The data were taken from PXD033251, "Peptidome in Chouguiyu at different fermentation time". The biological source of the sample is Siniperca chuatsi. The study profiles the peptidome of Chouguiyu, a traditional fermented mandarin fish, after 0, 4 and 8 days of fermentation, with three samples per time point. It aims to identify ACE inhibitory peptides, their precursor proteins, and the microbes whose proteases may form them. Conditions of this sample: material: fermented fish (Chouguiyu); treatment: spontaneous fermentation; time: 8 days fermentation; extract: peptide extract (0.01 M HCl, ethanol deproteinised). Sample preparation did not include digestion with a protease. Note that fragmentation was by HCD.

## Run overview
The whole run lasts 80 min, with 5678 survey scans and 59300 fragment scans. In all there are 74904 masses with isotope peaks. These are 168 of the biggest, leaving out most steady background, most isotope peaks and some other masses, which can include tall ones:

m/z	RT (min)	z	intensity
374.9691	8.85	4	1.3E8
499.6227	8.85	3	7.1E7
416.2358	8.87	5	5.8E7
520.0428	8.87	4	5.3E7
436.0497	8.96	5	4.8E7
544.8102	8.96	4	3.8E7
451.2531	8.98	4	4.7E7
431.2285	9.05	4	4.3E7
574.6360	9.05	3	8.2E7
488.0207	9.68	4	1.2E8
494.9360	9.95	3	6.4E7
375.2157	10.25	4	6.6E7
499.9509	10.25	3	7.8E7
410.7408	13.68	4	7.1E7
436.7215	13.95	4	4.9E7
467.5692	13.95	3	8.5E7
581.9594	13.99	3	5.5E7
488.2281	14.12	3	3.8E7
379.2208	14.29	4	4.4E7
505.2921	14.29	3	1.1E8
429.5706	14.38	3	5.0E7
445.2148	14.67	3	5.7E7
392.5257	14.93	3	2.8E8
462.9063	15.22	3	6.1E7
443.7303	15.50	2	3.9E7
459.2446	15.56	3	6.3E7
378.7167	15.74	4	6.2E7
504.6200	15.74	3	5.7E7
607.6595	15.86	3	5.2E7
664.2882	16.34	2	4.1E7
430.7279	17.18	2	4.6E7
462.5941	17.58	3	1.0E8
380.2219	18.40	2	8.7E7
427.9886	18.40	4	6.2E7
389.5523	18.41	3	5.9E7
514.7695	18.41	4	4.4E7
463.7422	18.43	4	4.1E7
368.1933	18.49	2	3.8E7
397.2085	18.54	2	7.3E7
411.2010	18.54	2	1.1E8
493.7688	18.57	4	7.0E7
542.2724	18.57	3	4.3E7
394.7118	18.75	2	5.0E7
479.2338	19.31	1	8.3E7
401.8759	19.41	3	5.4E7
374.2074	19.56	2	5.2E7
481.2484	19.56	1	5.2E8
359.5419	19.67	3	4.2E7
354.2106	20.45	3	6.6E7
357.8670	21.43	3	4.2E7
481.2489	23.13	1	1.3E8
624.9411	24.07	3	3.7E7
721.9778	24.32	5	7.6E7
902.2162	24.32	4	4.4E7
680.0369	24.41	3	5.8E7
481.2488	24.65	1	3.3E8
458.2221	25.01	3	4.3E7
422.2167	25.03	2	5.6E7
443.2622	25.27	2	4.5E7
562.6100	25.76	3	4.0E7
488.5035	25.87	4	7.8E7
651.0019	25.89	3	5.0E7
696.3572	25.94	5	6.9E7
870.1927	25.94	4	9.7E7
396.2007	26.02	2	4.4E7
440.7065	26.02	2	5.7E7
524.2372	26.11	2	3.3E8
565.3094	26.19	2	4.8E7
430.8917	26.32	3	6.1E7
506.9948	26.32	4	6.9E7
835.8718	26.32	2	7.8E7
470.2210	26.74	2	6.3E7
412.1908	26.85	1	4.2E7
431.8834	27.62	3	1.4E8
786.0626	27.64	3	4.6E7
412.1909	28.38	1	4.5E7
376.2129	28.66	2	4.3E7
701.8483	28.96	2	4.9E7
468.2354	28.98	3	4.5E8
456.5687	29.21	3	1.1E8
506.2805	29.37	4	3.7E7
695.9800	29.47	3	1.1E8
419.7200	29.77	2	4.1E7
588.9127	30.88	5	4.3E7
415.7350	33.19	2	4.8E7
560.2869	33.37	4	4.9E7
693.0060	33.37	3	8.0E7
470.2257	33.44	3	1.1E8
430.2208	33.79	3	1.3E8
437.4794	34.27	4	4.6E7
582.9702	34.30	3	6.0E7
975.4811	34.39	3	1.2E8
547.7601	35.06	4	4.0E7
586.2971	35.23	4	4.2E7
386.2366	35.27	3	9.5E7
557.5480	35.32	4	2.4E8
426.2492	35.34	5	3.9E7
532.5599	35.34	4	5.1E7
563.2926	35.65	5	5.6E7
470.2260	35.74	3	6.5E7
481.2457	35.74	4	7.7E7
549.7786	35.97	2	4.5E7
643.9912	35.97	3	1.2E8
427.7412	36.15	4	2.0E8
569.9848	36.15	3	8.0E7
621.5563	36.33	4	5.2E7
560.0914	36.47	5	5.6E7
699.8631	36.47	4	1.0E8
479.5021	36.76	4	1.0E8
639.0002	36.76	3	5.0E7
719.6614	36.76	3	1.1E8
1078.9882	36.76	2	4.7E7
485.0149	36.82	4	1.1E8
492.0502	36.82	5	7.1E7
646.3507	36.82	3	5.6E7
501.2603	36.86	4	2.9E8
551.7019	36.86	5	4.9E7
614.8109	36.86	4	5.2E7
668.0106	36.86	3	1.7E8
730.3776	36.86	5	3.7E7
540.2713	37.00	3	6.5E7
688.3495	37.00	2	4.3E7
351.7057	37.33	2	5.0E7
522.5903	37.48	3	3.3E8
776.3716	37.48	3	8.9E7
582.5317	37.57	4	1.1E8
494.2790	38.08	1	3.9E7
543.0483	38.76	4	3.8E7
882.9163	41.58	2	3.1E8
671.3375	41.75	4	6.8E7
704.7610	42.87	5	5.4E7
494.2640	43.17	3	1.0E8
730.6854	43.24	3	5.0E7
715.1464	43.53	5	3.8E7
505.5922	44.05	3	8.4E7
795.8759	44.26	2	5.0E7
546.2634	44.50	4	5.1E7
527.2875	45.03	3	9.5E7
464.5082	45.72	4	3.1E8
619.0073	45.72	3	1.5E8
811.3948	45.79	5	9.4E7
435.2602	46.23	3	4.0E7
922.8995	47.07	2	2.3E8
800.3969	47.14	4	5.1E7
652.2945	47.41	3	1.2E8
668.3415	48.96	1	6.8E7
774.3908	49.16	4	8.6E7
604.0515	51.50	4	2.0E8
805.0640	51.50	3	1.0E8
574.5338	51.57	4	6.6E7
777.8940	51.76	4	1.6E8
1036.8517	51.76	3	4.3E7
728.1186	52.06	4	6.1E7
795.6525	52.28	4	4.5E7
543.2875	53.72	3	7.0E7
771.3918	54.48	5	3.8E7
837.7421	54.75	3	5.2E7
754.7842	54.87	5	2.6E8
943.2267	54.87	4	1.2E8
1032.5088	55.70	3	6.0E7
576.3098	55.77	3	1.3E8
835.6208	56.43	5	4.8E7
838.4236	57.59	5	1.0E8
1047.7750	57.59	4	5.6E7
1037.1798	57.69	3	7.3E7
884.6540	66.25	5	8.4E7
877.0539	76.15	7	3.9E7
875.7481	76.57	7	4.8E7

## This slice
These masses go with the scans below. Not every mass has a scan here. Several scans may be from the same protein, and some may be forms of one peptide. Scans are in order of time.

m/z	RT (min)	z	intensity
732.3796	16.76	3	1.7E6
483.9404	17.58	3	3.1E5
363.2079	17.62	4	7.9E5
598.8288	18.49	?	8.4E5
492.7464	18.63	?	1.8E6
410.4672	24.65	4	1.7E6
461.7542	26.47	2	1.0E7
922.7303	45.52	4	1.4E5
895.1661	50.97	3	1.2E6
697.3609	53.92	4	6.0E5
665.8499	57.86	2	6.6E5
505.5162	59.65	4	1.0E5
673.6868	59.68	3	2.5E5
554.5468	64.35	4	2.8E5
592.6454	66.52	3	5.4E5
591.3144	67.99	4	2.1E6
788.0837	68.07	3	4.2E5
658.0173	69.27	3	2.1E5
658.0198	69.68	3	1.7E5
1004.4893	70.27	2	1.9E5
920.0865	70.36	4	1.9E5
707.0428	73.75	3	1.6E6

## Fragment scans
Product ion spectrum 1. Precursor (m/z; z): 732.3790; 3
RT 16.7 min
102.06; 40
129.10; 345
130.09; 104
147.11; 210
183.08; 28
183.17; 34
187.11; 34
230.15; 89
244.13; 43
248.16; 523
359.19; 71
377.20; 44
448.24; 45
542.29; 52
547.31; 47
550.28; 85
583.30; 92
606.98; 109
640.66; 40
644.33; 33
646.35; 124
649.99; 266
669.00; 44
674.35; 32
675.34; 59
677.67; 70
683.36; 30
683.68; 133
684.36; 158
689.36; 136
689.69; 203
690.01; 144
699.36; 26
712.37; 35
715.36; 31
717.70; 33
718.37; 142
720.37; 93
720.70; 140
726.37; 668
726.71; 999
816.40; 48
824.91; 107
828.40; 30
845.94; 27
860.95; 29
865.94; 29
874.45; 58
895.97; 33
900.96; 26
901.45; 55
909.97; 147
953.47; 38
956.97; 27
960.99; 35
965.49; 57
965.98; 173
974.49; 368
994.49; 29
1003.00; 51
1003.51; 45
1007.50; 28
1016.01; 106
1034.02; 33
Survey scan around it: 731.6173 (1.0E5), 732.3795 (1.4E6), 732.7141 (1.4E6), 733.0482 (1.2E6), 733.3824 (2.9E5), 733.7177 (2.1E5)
Call: unassigned

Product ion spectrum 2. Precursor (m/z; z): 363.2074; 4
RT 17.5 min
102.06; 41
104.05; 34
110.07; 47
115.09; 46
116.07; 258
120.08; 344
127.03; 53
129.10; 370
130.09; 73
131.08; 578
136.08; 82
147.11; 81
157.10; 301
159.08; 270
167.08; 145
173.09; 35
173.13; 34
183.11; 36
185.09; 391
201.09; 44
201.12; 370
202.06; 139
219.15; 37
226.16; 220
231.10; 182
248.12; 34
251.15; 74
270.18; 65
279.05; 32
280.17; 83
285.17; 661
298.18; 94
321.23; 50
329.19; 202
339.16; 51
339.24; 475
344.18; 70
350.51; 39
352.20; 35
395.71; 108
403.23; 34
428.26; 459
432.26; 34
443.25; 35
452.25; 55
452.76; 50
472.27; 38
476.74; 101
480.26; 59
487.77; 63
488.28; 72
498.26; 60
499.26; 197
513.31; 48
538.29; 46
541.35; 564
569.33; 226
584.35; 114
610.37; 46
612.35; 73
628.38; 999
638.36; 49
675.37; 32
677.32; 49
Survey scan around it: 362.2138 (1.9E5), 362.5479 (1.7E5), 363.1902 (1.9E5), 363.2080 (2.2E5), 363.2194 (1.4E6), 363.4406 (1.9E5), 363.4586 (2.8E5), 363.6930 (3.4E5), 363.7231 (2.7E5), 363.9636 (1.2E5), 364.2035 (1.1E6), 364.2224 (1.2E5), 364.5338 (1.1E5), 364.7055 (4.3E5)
Call: FVKATIISRDGDK 90%
Protein: Myosin-7 (A0A1L5J2F4, Siniperca chuatsi)
Annotation: 120.08 [immonium F] | 129.10 [y1-H2O] | 130.09 [y1-NH3] | 147.11 [y1] | 219.15 [a2] | 339.16 [y6++] | 395.71 [y7++] | 428.26 [b4-H2O] | 443.25 [y8-H2O++] | 452.25 [y8++] | 538.29 [y10++] | 677.32 [y6]

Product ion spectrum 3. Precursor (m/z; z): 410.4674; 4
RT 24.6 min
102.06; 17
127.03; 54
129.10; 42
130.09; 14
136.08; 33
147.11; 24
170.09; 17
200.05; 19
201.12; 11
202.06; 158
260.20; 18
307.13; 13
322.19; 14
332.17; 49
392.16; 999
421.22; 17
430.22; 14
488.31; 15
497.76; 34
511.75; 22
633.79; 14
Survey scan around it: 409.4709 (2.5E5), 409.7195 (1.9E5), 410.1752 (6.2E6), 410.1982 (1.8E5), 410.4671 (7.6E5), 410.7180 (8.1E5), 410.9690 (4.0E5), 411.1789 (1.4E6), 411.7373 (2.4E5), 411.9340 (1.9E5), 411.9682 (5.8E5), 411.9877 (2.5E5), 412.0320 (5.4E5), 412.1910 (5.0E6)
Call: PTWLENPQGQDLLK 60%
Protein: Glutathione S-transferase(Rho) (D3TJL0, Siniperca chuatsi), if the peptide is right
Annotation: 102.06 [immonium E] | 129.10 [y1-H2O] | 130.09 [y1-NH3] | 147.11 [y1] | 260.20 [y2] | 488.31 [y4]

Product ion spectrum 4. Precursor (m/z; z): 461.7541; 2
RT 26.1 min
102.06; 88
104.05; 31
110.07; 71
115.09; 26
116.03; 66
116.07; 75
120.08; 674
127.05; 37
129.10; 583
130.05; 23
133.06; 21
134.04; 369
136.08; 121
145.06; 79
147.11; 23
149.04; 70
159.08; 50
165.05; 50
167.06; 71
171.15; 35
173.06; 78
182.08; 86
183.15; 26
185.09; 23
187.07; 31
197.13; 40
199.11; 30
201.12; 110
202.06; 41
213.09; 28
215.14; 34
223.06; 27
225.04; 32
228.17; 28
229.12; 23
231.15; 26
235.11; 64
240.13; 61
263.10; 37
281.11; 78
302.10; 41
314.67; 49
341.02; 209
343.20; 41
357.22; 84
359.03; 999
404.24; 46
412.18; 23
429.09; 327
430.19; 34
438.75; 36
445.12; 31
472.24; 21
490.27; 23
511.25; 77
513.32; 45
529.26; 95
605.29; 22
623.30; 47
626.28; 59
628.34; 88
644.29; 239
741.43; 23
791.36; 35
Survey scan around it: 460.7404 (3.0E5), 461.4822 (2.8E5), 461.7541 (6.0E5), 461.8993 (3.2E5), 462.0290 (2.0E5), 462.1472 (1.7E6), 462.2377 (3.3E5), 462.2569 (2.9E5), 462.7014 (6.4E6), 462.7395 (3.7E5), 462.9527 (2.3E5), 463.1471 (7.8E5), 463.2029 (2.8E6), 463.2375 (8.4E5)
Call: DIRKDLY 60%
Annotation: 136.08 [immonium Y] | 182.08 [y1] | 201.12 [a2] | 229.12 [b2] | 314.67 [b5++] | 404.24 [y6++] | 513.32 [b4] | 628.34 [b5] | 741.43 [b6]

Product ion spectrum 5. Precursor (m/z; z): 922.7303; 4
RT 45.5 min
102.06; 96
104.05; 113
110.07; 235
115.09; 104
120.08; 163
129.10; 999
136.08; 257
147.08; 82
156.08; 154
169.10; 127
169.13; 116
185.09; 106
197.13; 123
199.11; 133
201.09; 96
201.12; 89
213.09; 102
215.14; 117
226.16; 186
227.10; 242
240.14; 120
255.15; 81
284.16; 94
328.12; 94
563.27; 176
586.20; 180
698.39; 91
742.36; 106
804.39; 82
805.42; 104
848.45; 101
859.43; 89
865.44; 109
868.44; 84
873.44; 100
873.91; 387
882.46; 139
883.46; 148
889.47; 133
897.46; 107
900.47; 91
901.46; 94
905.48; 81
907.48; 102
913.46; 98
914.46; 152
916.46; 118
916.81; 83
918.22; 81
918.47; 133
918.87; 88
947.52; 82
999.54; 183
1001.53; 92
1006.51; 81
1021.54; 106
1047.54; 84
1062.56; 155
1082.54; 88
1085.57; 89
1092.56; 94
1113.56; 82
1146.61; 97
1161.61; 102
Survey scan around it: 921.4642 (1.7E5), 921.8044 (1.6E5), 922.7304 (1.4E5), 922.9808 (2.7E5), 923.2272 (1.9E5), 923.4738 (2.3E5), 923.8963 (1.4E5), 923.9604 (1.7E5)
Call: not identified

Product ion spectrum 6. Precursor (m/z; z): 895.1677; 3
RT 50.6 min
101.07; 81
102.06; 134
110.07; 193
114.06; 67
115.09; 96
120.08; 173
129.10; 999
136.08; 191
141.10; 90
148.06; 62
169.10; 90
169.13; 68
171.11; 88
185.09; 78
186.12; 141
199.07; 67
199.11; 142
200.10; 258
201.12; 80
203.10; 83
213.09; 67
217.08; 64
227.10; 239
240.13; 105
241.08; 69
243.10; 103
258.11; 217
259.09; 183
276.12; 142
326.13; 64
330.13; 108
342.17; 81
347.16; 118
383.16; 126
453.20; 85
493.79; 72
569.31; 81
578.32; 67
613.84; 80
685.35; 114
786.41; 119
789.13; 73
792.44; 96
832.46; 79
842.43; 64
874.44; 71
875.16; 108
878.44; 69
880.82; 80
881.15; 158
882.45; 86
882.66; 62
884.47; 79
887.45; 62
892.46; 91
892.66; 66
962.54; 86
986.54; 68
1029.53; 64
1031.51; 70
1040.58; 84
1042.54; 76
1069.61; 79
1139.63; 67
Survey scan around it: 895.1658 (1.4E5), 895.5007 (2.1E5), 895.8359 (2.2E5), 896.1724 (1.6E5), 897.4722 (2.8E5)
Call: unassigned

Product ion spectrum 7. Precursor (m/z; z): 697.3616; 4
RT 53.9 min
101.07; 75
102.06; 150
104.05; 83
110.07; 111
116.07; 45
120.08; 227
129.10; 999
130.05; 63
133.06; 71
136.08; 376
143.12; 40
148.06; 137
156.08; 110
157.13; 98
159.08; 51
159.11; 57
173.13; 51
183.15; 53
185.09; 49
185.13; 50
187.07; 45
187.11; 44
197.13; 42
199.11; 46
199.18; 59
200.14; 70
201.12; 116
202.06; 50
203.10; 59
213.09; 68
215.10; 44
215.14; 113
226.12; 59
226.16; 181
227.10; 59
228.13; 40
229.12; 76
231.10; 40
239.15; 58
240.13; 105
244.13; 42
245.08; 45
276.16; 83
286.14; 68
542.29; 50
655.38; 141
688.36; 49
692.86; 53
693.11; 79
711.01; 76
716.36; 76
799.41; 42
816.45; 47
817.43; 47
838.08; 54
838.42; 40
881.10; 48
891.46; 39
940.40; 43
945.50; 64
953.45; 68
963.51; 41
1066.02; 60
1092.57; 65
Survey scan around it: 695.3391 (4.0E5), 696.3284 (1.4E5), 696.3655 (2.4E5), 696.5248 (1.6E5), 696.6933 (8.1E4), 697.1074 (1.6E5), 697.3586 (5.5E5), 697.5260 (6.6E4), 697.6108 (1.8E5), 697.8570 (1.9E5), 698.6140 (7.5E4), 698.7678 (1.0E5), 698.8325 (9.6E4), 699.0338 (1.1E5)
Call: unidentified

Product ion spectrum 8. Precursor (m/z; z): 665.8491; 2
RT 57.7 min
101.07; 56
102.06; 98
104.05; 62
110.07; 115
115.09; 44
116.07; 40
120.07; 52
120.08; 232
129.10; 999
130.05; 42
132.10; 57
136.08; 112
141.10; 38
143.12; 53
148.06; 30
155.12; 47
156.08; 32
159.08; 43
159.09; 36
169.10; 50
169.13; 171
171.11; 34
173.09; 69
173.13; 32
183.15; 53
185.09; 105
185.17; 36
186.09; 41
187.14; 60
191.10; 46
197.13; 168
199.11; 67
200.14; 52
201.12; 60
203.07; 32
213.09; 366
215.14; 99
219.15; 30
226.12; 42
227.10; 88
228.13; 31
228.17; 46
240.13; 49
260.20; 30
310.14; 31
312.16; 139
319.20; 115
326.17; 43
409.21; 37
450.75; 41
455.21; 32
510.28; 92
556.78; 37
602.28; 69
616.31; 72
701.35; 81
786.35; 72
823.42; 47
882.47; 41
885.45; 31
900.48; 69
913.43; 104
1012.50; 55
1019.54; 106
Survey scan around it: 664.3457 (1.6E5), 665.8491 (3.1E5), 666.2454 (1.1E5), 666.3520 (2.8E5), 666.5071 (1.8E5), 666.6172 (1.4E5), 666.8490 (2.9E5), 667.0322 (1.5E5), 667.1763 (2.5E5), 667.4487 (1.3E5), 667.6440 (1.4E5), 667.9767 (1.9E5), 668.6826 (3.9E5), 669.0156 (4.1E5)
Call: VPDPVEEFVKAT 99%
Protein: Myosin-7 (A0A1L5J2F4, Siniperca chuatsi)
Annotation: 102.06 [y1-H2O] | 120.07 [y1] | 120.08 [immonium F] | 169.13 [a2] | 173.09 [y2-H2O] | 191.10 [y2] | 197.13 [b2] | 310.14 [internal PDP] | 312.16 [b3] | 319.20 [y3] | 326.17 [internal PVE] | 409.21 [b4] | 455.21 [internal PVEE] | 510.28 [y9++] | 602.28 [internal PVEEF] | 616.31 [y11++] | 701.35 [internal PVEEFV] | 823.42 [y7] | 913.43 [b8] | 1012.50 [b9] | 1019.54 [y9]

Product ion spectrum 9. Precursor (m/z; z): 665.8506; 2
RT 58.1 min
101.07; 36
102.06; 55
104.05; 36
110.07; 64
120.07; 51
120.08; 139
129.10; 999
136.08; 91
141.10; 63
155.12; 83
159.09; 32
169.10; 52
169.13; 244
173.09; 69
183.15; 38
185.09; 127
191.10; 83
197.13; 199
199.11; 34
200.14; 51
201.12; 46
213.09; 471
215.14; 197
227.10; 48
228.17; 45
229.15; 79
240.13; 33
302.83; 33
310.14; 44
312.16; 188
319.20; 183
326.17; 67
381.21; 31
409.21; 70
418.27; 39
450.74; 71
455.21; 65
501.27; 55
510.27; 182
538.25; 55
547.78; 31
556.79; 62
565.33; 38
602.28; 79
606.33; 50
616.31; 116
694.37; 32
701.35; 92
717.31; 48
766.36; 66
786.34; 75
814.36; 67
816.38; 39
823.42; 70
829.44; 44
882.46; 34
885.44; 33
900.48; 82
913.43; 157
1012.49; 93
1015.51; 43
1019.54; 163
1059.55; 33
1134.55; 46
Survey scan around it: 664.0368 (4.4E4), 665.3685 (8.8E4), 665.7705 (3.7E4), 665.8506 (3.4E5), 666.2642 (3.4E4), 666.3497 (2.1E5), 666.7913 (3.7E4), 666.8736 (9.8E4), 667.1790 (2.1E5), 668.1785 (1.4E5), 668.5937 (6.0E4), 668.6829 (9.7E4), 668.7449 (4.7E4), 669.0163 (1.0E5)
Same precursor as scan 8 and at about the same time. Shared peaks include scan 8's b9, y1, y2, y3, y7, y9, y9++ and y11++.
Call: VPDPVEEFVKAT 99%
Protein: Myosin-7 (A0A1L5J2F4, Siniperca chuatsi)
Annotation: 102.06 [y1-H2O] | 120.07 [y1] | 120.08 [immonium F] | 169.13 [a2] | 173.09 [y2-H2O] | 191.10 [y2] | 197.13 [b2] | 310.14 [internal PDP] | 312.16 [b3] | 319.20 [y3] | 326.17 [internal PVE] | 381.21 [a4] | 409.21 [b4] | 418.27 [y4] | 455.21 [internal PVEE] | 501.27 [y9-H2O++] | 510.27 [y9++] | 538.25 [internal PDPVE] | 565.33 [y5] | 602.28 [internal PVEEF] | 606.33 [b11++] | 616.31 [y11++] | 694.37 [y6] | 701.35 [internal PVEEFV] | 766.36 [b7] | 823.42 [y7] | 885.44 [a8] | 913.43 [b8] | 1012.49 [b9] | 1019.54 [y9] | 1134.55 [y10]

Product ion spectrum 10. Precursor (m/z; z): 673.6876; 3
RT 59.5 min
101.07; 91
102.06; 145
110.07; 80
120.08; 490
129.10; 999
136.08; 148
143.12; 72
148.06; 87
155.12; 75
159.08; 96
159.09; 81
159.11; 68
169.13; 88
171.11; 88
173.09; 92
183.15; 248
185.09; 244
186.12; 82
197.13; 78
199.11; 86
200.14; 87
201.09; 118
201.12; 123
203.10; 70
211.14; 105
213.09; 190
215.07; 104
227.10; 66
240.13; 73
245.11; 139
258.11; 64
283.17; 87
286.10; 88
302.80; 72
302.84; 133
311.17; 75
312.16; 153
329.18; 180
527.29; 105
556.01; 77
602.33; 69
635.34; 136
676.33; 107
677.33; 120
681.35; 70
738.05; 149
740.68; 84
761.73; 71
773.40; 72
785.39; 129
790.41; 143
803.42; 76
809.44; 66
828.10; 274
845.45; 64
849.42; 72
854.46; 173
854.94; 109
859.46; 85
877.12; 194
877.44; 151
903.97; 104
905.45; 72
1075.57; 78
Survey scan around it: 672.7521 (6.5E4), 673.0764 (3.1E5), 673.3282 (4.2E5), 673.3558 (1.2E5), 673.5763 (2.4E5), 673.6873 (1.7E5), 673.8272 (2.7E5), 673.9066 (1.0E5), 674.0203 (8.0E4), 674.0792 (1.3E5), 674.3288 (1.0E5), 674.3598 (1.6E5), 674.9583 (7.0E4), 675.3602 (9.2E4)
Call: DPVEEFVKATIISRDGDK 90%
Protein: Myosin-7 (A0A1L5J2F4, Siniperca chuatsi)
Annotation: 102.06 [immonium E] | 120.08 [immonium F] | 129.10 [y1-H2O] | 185.09 [a2] | 213.09 [b2] | 245.11 [y2-NH3] | 312.16 [b3] | 602.33 [y11++] | 635.34 [y17+++] | 677.33 [y6] | 790.41 [y7] | 845.45 [y15-H2O++] | 854.46 [y15++] | 903.97 [y16++] | 1075.57 [y10]

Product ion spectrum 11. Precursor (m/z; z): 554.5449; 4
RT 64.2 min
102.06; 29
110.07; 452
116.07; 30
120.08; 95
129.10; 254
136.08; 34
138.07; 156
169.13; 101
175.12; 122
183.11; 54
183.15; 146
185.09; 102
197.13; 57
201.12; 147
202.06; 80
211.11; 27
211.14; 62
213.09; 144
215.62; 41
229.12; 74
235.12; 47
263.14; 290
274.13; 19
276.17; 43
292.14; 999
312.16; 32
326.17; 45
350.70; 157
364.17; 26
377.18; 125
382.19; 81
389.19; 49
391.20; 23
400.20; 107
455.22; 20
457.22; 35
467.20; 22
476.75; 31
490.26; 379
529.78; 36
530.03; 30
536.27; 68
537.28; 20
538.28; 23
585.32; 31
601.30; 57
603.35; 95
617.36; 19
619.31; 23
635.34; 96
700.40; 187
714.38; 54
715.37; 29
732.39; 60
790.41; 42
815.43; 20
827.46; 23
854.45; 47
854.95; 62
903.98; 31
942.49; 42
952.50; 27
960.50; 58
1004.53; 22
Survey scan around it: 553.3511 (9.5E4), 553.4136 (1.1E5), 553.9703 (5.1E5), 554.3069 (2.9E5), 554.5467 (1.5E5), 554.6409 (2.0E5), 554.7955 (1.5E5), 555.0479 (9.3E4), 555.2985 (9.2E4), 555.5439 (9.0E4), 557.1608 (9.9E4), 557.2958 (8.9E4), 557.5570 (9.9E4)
Compared with scan 10, this peptide measures about 196.11 Da heavier. Recurring here: scan 10's y7, y15++, y16++ and y17+++.
Call: VPDPVEEFVKATIISRDGDK 90%
Protein: Myosin-7 (A0A1L5J2F4, Siniperca chuatsi)
Annotation: 102.06 [immonium E] | 120.08 [immonium F] | 129.10 [y1-H2O] | 169.13 [a2] | 197.13 [b2] | 312.16 [b3] | 391.20 [b4-H2O] | 476.75 [y17++++] | 490.26 [b5-H2O] | 529.78 [y10-NH3++] | 538.28 [y10++] | 619.31 [b6-H2O] | 635.34 [y17+++] | 790.41 [y7] | 854.45 [y15++] | 854.95 [y15++ isotope] | 903.98 [y16++] | 952.50 [y17++] | 1004.53 [y9]
Another precursor seems to contribute: EVFKDLLDPIISDR, charge 3, m/z 553.97; its peaks: 175.12 [y1] | 229.12 [b2] | 377.18 [y3] | 603.35 [y5] | 700.40 [y6] | 732.39 [b6] | 960.50 [b8]

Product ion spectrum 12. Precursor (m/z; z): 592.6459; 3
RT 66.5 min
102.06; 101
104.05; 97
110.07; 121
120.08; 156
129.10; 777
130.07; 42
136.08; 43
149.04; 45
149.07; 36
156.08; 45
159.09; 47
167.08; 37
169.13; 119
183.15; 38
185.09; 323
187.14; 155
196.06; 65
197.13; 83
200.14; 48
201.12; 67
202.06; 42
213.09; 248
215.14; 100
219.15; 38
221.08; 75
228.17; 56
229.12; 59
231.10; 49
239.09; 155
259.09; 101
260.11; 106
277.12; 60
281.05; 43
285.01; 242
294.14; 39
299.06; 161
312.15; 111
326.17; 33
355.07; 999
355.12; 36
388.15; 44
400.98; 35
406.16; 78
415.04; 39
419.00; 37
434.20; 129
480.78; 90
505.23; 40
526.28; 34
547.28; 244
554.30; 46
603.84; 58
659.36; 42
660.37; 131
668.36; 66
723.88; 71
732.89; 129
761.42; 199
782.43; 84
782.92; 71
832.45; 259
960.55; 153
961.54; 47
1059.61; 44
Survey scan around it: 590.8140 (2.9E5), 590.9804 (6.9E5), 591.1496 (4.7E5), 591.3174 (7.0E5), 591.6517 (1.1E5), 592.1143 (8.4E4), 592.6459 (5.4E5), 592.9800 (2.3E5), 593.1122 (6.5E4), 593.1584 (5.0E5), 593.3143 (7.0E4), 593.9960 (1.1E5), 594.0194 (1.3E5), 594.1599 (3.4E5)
Compared with scan 10, this peptide measures about 243.13 Da lighter. The peaks in common include scan 10's b2 and b3. Moved by the same mass, divided by the ion's charge: scan 10's y6 to 434.20 (y4 here), y7 to 547.28 (y5 here), y10 to 832.45 (y8 here), y11++ to 480.78 (y9++ here), y15++ to 732.89 (y13++ here).
Call: DPVEEFVKATIISRDG 99%
Protein: Myosin-7 (A0A1L5J2F4, Siniperca chuatsi)
Annotation: 102.06 [immonium E] | 120.08 [immonium F] | 185.09 [a2] | 213.09 [b2] | 294.14 [b3-H2O] | 312.15 [b3] | 326.17 [internal PVE] | 388.15 [internal EEF-H2O] | 406.16 [internal EEF] | 434.20 [y4] | 480.78 [y9++] | 505.23 [internal VEEF] | 547.28 [y5] | 554.30 [y15+++] | 603.84 [y11++] | 659.36 [y12-H2O++] | 660.37 [y6] | 668.36 [y12++] | 723.88 [y13-H2O++] | 732.89 [y13++] | 761.42 [y7] | 782.43 [y14++] | 832.45 [y8] | 960.55 [y9] | 1059.61 [y10]

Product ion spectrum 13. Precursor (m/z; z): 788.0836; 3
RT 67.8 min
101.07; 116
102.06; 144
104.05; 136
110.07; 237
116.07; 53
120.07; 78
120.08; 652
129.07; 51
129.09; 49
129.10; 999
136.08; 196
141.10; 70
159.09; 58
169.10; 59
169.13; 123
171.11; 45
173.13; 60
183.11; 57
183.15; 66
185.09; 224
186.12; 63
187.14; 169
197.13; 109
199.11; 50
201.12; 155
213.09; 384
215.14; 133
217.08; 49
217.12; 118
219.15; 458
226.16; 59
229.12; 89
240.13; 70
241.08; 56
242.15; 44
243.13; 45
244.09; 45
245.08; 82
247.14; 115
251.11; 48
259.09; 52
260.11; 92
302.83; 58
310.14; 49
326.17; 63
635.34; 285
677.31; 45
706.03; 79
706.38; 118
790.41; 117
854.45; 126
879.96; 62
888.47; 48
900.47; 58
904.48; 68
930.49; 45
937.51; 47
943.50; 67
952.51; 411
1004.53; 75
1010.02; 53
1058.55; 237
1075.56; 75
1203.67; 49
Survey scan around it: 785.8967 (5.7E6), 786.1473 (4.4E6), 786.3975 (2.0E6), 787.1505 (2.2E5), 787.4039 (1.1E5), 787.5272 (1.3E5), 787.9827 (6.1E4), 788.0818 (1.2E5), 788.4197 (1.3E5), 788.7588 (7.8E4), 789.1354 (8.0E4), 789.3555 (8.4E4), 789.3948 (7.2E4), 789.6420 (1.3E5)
Compared with scan 11, this peptide measures about 147.08 Da heavier. Recurring here: that scan's y7, y9, y15++ and y17++.
Call: FVPDPVEEFVKATIISRDGDK 90%
Protein: Myosin-7 (A0A1L5J2F4, Siniperca chuatsi)
Annotation: 102.06 [immonium E] | 120.08 [immonium F] | 129.10 [y1-H2O] | 219.15 [a2] | 247.14 [b2] | 310.14 [internal PDP] | 326.17 [internal PVE] | 635.34 [b11-H2O++] | 677.31 [y6] | 706.03 [y19+++] | 790.41 [y7] | 854.45 [y15++] | 943.50 [y17-H2O++] | 952.51 [y17++] | 1004.53 [y9] | 1010.02 [y18++] | 1058.55 [y19++] | 1075.56 [y10] | 1203.67 [y11]

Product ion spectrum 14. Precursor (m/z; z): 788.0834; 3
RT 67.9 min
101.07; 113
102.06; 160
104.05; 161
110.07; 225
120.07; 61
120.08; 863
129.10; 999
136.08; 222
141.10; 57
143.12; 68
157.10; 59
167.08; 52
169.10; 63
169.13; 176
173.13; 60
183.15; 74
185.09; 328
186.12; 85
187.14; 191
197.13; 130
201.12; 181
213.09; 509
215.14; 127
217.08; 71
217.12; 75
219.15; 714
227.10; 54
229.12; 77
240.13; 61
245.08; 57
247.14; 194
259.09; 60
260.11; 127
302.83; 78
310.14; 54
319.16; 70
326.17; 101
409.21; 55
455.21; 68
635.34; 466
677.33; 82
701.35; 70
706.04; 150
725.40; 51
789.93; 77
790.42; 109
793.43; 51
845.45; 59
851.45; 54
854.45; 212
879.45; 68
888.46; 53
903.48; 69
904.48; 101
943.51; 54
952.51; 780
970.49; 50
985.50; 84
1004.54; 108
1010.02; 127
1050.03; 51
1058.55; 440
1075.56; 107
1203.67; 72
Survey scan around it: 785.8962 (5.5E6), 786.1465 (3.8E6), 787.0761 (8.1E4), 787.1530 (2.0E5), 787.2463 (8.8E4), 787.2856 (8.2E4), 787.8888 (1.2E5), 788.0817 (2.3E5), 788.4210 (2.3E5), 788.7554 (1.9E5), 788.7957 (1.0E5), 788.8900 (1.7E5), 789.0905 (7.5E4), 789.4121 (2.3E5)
The same precursor as scan 13 and at about the same time. Recurring here: that scan's y9, y10, y11, y15++, y17++, y18++, y19++ and y19+++.
Call: FVPDPVEEFVKATIISRDGDK 99%
Protein: Myosin-7 (A0A1L5J2F4, Siniperca chuatsi)
Annotation: 102.06 [immonium E] | 120.08 [immonium F] | 129.10 [y1-H2O] | 169.13 [internal VP-CO] | 173.13 [internal IS-CO] | 185.09 [internal PD-CO] | 187.14 [internal TI-CO] | 197.13 [internal VP] | 201.12 [internal IS] | 213.09 [internal PD] | 215.14 [internal TI] | 219.15 [a2] | 229.12 [internal VE] | 247.14 [b2] | 259.09 [internal EE] | 310.14 [internal PDP] | 319.16 [y3] | 326.17 [internal PVE] | 409.21 [internal VPDP] | 455.21 [internal PVEE] | 635.34 [b11-H2O++] | 677.33 [y6] | 701.35 [internal PVEEFV] | 706.04 [y19+++] | 725.40 [y13++] | 789.93 [y14++] | 790.42 [y7] | 845.45 [y15-H2O++] | 854.45 [y15++] | 903.48 [y8] | 943.51 [y17-H2O++] | 952.51 [y17++] | 1004.54 [y9] | 1010.02 [y18++] | 1050.03 [y19-NH3++] | 1058.55 [y19++] | 1075.56 [y10] | 1203.67 [y11]

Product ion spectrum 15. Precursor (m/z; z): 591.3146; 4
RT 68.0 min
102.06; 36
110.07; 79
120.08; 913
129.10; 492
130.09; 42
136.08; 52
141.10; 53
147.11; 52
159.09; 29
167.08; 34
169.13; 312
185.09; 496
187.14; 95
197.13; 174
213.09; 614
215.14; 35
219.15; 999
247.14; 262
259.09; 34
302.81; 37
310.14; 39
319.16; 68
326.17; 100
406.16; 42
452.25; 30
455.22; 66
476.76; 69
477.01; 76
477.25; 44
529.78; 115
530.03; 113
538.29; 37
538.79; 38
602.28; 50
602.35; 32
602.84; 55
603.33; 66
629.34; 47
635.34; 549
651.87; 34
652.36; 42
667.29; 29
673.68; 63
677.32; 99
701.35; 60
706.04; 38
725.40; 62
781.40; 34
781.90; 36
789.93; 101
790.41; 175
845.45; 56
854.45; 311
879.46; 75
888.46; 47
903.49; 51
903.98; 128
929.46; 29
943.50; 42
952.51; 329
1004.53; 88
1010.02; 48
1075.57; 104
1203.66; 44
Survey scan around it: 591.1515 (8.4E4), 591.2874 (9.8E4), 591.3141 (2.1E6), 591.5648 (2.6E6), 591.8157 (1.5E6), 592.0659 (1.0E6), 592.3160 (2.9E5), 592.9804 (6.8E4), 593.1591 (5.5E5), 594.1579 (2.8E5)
The same neutral mass as scan 13, at another charge and at about the same time. The peaks in common include that scan's y7, y9, y10, y11, y15++, y17++, y18++ and y19+++.
Call: FVPDPVEEFVKATIISRDGDK 99%
Protein: Myosin-7 (A0A1L5J2F4, Siniperca chuatsi)
Annotation: 102.06 [immonium E] | 120.08 [immonium F] | 129.10 [y1-H2O] | 130.09 [y1-NH3] | 147.11 [y1] | 169.13 [internal VP-CO] | 185.09 [internal PD-CO] | 187.14 [internal TI-CO] | 197.13 [internal VP] | 213.09 [internal PD] | 215.14 [internal TI] | 219.15 [a2] | 247.14 [b2] | 259.09 [internal EE] | 310.14 [internal PDP] | 319.16 [y3] | 326.17 [internal PVE] | 406.16 [internal EEF] | 452.25 [y8++] | 455.22 [internal PVEE] | 529.78 [y10-NH3++] | 538.29 [y10++] | 538.79 [y10++ isotope] | 602.28 [internal PVEEF] | 635.34 [y17+++] | 651.87 [y12++] | 667.29 [internal PDPVEE] | 673.68 [y18+++] | 677.32 [y6] | 701.35 [internal PVEEFV] | 706.04 [y19+++] | 725.40 [y13++] | 781.40 [y14-NH3++] | 781.90 [y14-NH3++ isotope] | 789.93 [y14++] | 790.41 [y7] | 845.45 [y15-H2O++] | 854.45 [y15++] | 903.49 [y8] | 903.98 [y16++] | 943.50 [y17-H2O++] | 952.51 [y17++] | 1004.53 [y9] | 1010.02 [y18++] | 1075.57 [y10] | 1203.66 [y11]

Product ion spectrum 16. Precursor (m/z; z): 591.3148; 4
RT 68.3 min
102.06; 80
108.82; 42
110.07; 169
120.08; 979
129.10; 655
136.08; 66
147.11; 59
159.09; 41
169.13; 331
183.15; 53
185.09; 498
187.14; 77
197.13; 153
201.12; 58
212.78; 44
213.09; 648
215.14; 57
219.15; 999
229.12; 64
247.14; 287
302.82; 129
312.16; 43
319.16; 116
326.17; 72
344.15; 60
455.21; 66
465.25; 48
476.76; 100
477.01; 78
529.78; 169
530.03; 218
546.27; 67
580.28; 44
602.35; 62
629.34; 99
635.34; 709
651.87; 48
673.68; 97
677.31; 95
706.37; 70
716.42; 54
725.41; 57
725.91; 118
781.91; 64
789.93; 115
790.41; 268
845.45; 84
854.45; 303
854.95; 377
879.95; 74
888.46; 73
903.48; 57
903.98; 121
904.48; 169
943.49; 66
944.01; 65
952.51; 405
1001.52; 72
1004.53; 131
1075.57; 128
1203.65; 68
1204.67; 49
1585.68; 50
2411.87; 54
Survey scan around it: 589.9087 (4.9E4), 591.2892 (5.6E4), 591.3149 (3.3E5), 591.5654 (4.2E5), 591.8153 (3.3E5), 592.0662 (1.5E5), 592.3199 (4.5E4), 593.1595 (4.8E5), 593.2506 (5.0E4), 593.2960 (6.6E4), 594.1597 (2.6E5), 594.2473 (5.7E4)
Same precursor as scan 15 and at about the same time. Shared peaks include that scan's y12++, y13++, y14++, y15++, y16++, y17++, y17+++ and y18+++.
Call: FVPDPVEEFVKATIISRDGDK 99%
Protein: Myosin-7 (A0A1L5J2F4, Siniperca chuatsi)
Annotation: 102.06 [immonium E] | 120.08 [immonium F] | 129.10 [y1-H2O] | 147.11 [y1] | 169.13 [internal VP-CO] | 185.09 [internal PD-CO] | 187.14 [internal TI-CO] | 197.13 [internal VP] | 201.12 [internal IS] | 213.09 [internal PD] | 215.14 [internal TI] | 219.15 [a2] | 229.12 [internal VE] | 247.14 [b2] | 312.16 [internal VPD] | 319.16 [y3] | 326.17 [internal PVE] | 529.78 [y10-NH3++] | 602.35 [y11++] | 635.34 [y17+++] | 651.87 [y12++] | 673.68 [y18+++] | 677.31 [y6] | 725.41 [y13++] | 789.93 [y14++] | 790.41 [y7] | 845.45 [y15-H2O++] | 854.45 [y15++] | 854.95 [y15++ isotope] | 903.48 [y8] | 903.98 [y16++] | 904.48 [y16++ isotope] | 943.49 [y17-H2O++] | 944.01 [y17-NH3++] | 952.51 [y17++] | 1001.52 [y18-NH3++] | 1004.53 [y9] | 1075.57 [y10] | 1203.65 [y11]

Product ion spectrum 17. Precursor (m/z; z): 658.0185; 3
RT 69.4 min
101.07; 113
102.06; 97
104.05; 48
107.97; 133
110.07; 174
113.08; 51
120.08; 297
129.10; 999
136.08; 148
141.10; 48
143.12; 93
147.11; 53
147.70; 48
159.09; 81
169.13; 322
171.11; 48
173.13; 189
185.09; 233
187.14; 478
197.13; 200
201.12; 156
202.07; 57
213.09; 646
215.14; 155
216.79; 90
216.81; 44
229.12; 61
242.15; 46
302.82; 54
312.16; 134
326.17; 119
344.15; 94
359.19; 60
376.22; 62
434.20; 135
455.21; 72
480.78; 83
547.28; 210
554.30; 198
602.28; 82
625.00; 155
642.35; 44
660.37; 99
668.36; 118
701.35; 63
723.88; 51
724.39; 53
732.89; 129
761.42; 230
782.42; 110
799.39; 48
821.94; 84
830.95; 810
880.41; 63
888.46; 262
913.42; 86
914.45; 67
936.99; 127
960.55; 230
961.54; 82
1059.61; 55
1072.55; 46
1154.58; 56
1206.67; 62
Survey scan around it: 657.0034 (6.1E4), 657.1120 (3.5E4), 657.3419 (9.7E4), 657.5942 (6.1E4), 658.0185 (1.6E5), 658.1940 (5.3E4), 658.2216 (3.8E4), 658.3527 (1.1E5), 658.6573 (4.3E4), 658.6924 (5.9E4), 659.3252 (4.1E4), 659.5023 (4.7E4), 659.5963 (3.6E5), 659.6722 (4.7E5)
Compared with scan 12, this peptide measures about 196.12 Da heavier. Shared peaks include that scan's y7, y9, y9++, y10, y12++, y13++, y14++ and y15+++.
Call: VPDPVEEFVKATIISRDG 99%
Protein: Myosin-7 (A0A1L5J2F4, Siniperca chuatsi)
Annotation: 102.06 [immonium E] | 120.08 [immonium F] | 169.13 [a2] | 173.13 [internal IS-CO] | 185.09 [internal PD-CO] | 187.14 [internal TI-CO] | 197.13 [b2] | 201.12 [internal IS] | 213.09 [internal PD] | 215.14 [internal TI] | 229.12 [internal VE] | 312.16 [b3] | 326.17 [internal PVE] | 434.20 [y4] | 455.21 [internal PVEE] | 480.78 [y9++] | 547.28 [y5] | 554.30 [y15+++] | 602.28 [internal PVEEF] | 625.00 [y17+++] | 642.35 [y6-H2O] | 660.37 [y6] | 668.36 [y12++] | 701.35 [internal PVEEFV] | 723.88 [y13-H2O++] | 732.89 [y13++] | 761.42 [y7] | 782.42 [y14++] | 821.94 [y15-H2O++] | 830.95 [y15++] | 888.46 [y16++] | 913.42 [b8] | 936.99 [y17++] | 960.55 [y9] | 1059.61 [y10] | 1206.67 [y11]

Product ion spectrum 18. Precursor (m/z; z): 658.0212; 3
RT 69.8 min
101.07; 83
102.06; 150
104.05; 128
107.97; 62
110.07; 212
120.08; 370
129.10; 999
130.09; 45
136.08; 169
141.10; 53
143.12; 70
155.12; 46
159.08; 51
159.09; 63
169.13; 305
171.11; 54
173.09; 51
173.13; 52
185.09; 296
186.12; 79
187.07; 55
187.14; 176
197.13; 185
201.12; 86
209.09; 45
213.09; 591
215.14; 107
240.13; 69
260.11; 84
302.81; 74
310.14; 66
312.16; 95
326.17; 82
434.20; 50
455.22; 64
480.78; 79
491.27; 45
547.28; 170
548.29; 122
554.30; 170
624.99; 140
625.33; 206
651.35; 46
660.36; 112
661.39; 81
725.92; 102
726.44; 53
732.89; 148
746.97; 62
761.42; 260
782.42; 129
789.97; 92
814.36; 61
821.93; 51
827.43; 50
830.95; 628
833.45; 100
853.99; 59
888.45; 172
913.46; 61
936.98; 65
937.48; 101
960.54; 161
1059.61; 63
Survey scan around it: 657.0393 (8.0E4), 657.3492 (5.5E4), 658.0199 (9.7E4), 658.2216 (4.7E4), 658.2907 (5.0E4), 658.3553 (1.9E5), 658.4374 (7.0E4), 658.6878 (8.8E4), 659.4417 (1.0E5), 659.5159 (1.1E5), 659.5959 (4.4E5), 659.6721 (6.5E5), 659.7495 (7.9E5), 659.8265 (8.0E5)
Same precursor as scan 17 and at about the same time. Shared peaks include scan 17's y10, y13++, y14++, y15++, y15+++, y16++, y17++ and y17+++.
Call: VPDPVEEFVKATIISRDG 99%
Protein: Myosin-7 (A0A1L5J2F4, Siniperca chuatsi)
Annotation: 102.06 [immonium E] | 120.08 [immonium F] | 169.13 [a2] | 197.13 [b2] | 209.09 [y4-NH3++] | 310.14 [internal PDP] | 312.16 [b3] | 326.17 [internal PVE] | 434.20 [y4] | 480.78 [y9++] | 547.28 [y5] | 554.30 [y15+++] | 624.99 [y17+++] | 625.33 [y17+++ isotope] | 660.36 [y6] | 732.89 [y13++] | 761.42 [y7] | 782.42 [y14++] | 821.93 [y15-H2O++] | 830.95 [y15++] | 888.45 [y16++] | 936.98 [y17++] | 937.48 [y17++ isotope] | 960.54 [y9] | 1059.61 [y10]

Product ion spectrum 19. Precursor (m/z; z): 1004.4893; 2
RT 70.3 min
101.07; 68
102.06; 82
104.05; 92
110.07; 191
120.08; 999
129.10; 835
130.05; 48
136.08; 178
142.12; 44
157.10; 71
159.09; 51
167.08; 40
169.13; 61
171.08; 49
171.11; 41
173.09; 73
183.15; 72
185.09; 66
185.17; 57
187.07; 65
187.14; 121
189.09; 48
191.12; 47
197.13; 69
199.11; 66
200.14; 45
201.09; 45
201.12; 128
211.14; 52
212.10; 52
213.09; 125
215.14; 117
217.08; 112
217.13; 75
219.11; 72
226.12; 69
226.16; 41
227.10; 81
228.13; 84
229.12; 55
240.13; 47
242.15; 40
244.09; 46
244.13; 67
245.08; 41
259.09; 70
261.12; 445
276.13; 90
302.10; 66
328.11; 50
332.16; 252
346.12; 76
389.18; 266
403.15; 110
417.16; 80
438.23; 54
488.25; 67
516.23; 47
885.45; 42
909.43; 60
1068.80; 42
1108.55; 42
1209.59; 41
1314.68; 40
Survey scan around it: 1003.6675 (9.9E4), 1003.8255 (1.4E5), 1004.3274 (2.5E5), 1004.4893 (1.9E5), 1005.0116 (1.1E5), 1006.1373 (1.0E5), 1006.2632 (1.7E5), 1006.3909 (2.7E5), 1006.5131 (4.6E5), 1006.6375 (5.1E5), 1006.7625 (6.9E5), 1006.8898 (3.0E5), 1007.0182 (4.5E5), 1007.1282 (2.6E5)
Call: unidentified

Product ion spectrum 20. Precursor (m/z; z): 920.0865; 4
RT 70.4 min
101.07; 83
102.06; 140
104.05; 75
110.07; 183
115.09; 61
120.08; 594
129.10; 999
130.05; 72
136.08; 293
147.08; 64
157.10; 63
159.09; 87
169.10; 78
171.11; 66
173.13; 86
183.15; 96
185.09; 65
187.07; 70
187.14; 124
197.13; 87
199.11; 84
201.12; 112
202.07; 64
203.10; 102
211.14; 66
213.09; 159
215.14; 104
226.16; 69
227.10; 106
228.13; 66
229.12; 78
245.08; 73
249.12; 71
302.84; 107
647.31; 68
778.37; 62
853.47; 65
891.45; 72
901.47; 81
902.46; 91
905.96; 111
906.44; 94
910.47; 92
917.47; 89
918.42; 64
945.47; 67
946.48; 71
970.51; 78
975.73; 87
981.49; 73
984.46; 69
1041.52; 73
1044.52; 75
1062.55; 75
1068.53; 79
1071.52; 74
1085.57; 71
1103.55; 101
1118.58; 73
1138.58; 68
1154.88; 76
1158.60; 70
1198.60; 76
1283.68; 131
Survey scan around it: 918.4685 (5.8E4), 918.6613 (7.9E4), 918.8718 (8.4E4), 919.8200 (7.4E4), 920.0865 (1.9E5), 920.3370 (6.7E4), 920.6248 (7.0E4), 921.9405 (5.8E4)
Call: unassigned

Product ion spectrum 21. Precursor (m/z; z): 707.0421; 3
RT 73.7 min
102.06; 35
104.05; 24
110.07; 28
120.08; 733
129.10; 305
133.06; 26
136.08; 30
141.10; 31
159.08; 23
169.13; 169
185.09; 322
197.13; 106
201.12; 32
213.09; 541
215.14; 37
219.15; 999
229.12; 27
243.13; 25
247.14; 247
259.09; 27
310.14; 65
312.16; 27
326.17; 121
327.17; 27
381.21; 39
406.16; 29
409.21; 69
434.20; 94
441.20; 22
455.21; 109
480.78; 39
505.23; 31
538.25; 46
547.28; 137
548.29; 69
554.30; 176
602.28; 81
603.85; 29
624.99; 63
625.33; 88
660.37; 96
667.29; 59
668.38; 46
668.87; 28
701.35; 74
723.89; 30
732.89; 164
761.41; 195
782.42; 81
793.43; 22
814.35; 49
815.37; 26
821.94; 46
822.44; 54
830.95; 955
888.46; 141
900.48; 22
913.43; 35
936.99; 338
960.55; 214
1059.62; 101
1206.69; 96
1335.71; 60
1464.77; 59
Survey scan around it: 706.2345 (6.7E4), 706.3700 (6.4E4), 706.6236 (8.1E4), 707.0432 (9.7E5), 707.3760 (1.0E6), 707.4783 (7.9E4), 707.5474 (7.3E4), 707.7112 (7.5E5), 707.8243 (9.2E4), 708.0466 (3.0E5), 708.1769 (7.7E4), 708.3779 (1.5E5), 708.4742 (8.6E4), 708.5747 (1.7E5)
Relative to scan 18, the neutral mass is about 147.06 Da heavier. Recurring here: that scan's y9++, y10, y13++, y14++, y15++, y16++, y17++ and y17+++.
Call: FVPDPVEEFVKATIISRDG 99%
Protein: Myosin-7 (A0A1L5J2F4, Siniperca chuatsi)
Annotation: 102.06 [immonium E] | 120.08 [immonium F] | 169.13 [internal VP-CO] | 185.09 [internal PD-CO] | 197.13 [internal VP] | 201.12 [internal IS] | 213.09 [internal PD] | 215.14 [internal TI] | 219.15 [a2] | 229.12 [internal VE] | 247.14 [b2] | 259.09 [internal EE] | 310.14 [internal PDP] | 312.16 [internal VPD] | 326.17 [internal PVE] | 381.21 [y7++] | 406.16 [internal EEF] | 409.21 [internal VPDP] | 434.20 [y4] | 441.20 [internal DPVE] | 455.21 [internal PVEE] | 480.78 [y9++] | 505.23 [internal VEEF] | 538.25 [internal PDPVE] | 547.28 [y5] | 602.28 [internal PVEEF] | 603.85 [y11++] | 624.99 [y17+++] | 625.33 [y17+++ isotope] | 660.37 [y6] | 667.29 [internal PDPVEE] | 701.35 [internal PVEEFV] | 723.89 [y13-H2O++] | 732.89 [y13++] | 761.41 [y7] | 782.42 [y14++] | 821.94 [y15-H2O++] | 822.44 [y15-NH3++] | 830.95 [y15++] | 888.46 [y16++] | 913.43 [b8] | 936.99 [y17++] | 960.55 [y9] | 1059.62 [y10] | 1206.69 [y11] | 1464.77 [y13]

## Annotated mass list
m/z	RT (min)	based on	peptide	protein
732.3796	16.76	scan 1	unknown	-
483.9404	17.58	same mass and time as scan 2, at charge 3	FVKATIISRDGDK	Myosin-7 (A0A1L5J2F4)
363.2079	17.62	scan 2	FVKATIISRDGDK	Myosin-7 (A0A1L5J2F4)
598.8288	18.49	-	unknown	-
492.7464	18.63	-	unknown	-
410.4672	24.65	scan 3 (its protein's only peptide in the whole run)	PTWLENPQGQDLLK (uncertain)	Glutathione S-transferase(Rho) (D3TJL0), if the peptide is right (rests on one peptide)
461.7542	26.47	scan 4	DIRKDLY (uncertain)	-
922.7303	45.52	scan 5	unknown	-
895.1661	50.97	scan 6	unknown	-
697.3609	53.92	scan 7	unknown	-
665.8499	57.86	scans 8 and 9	VPDPVEEFVKAT	Myosin-7 (A0A1L5J2F4)
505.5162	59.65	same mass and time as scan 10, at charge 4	DPVEEFVKATIISRDGDK	Myosin-7 (A0A1L5J2F4)
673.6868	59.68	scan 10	DPVEEFVKATIISRDGDK	Myosin-7 (A0A1L5J2F4)
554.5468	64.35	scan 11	VPDPVEEFVKATIISRDGDK	Myosin-7 (A0A1L5J2F4)
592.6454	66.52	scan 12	DPVEEFVKATIISRDG	Myosin-7 (A0A1L5J2F4)
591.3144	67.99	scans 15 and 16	FVPDPVEEFVKATIISRDGDK	Myosin-7 (A0A1L5J2F4)
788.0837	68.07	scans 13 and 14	FVPDPVEEFVKATIISRDGDK	Myosin-7 (A0A1L5J2F4)
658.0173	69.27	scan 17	VPDPVEEFVKATIISRDG	Myosin-7 (A0A1L5J2F4)
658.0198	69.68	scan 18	VPDPVEEFVKATIISRDG	Myosin-7 (A0A1L5J2F4)
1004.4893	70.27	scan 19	unknown	-
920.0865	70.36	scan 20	unknown	-
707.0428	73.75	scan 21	FVPDPVEEFVKATIISRDG	Myosin-7 (A0A1L5J2F4)

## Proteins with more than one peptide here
- Scans 2, 8, 9, 10, 11, 12, 13, 14, 15, 16, 17, 18 and 21: 8 peptides of Myosin-7 (A0A1L5J2F4, Siniperca chuatsi). These scans cover residues 38-58 of its 1939 residues.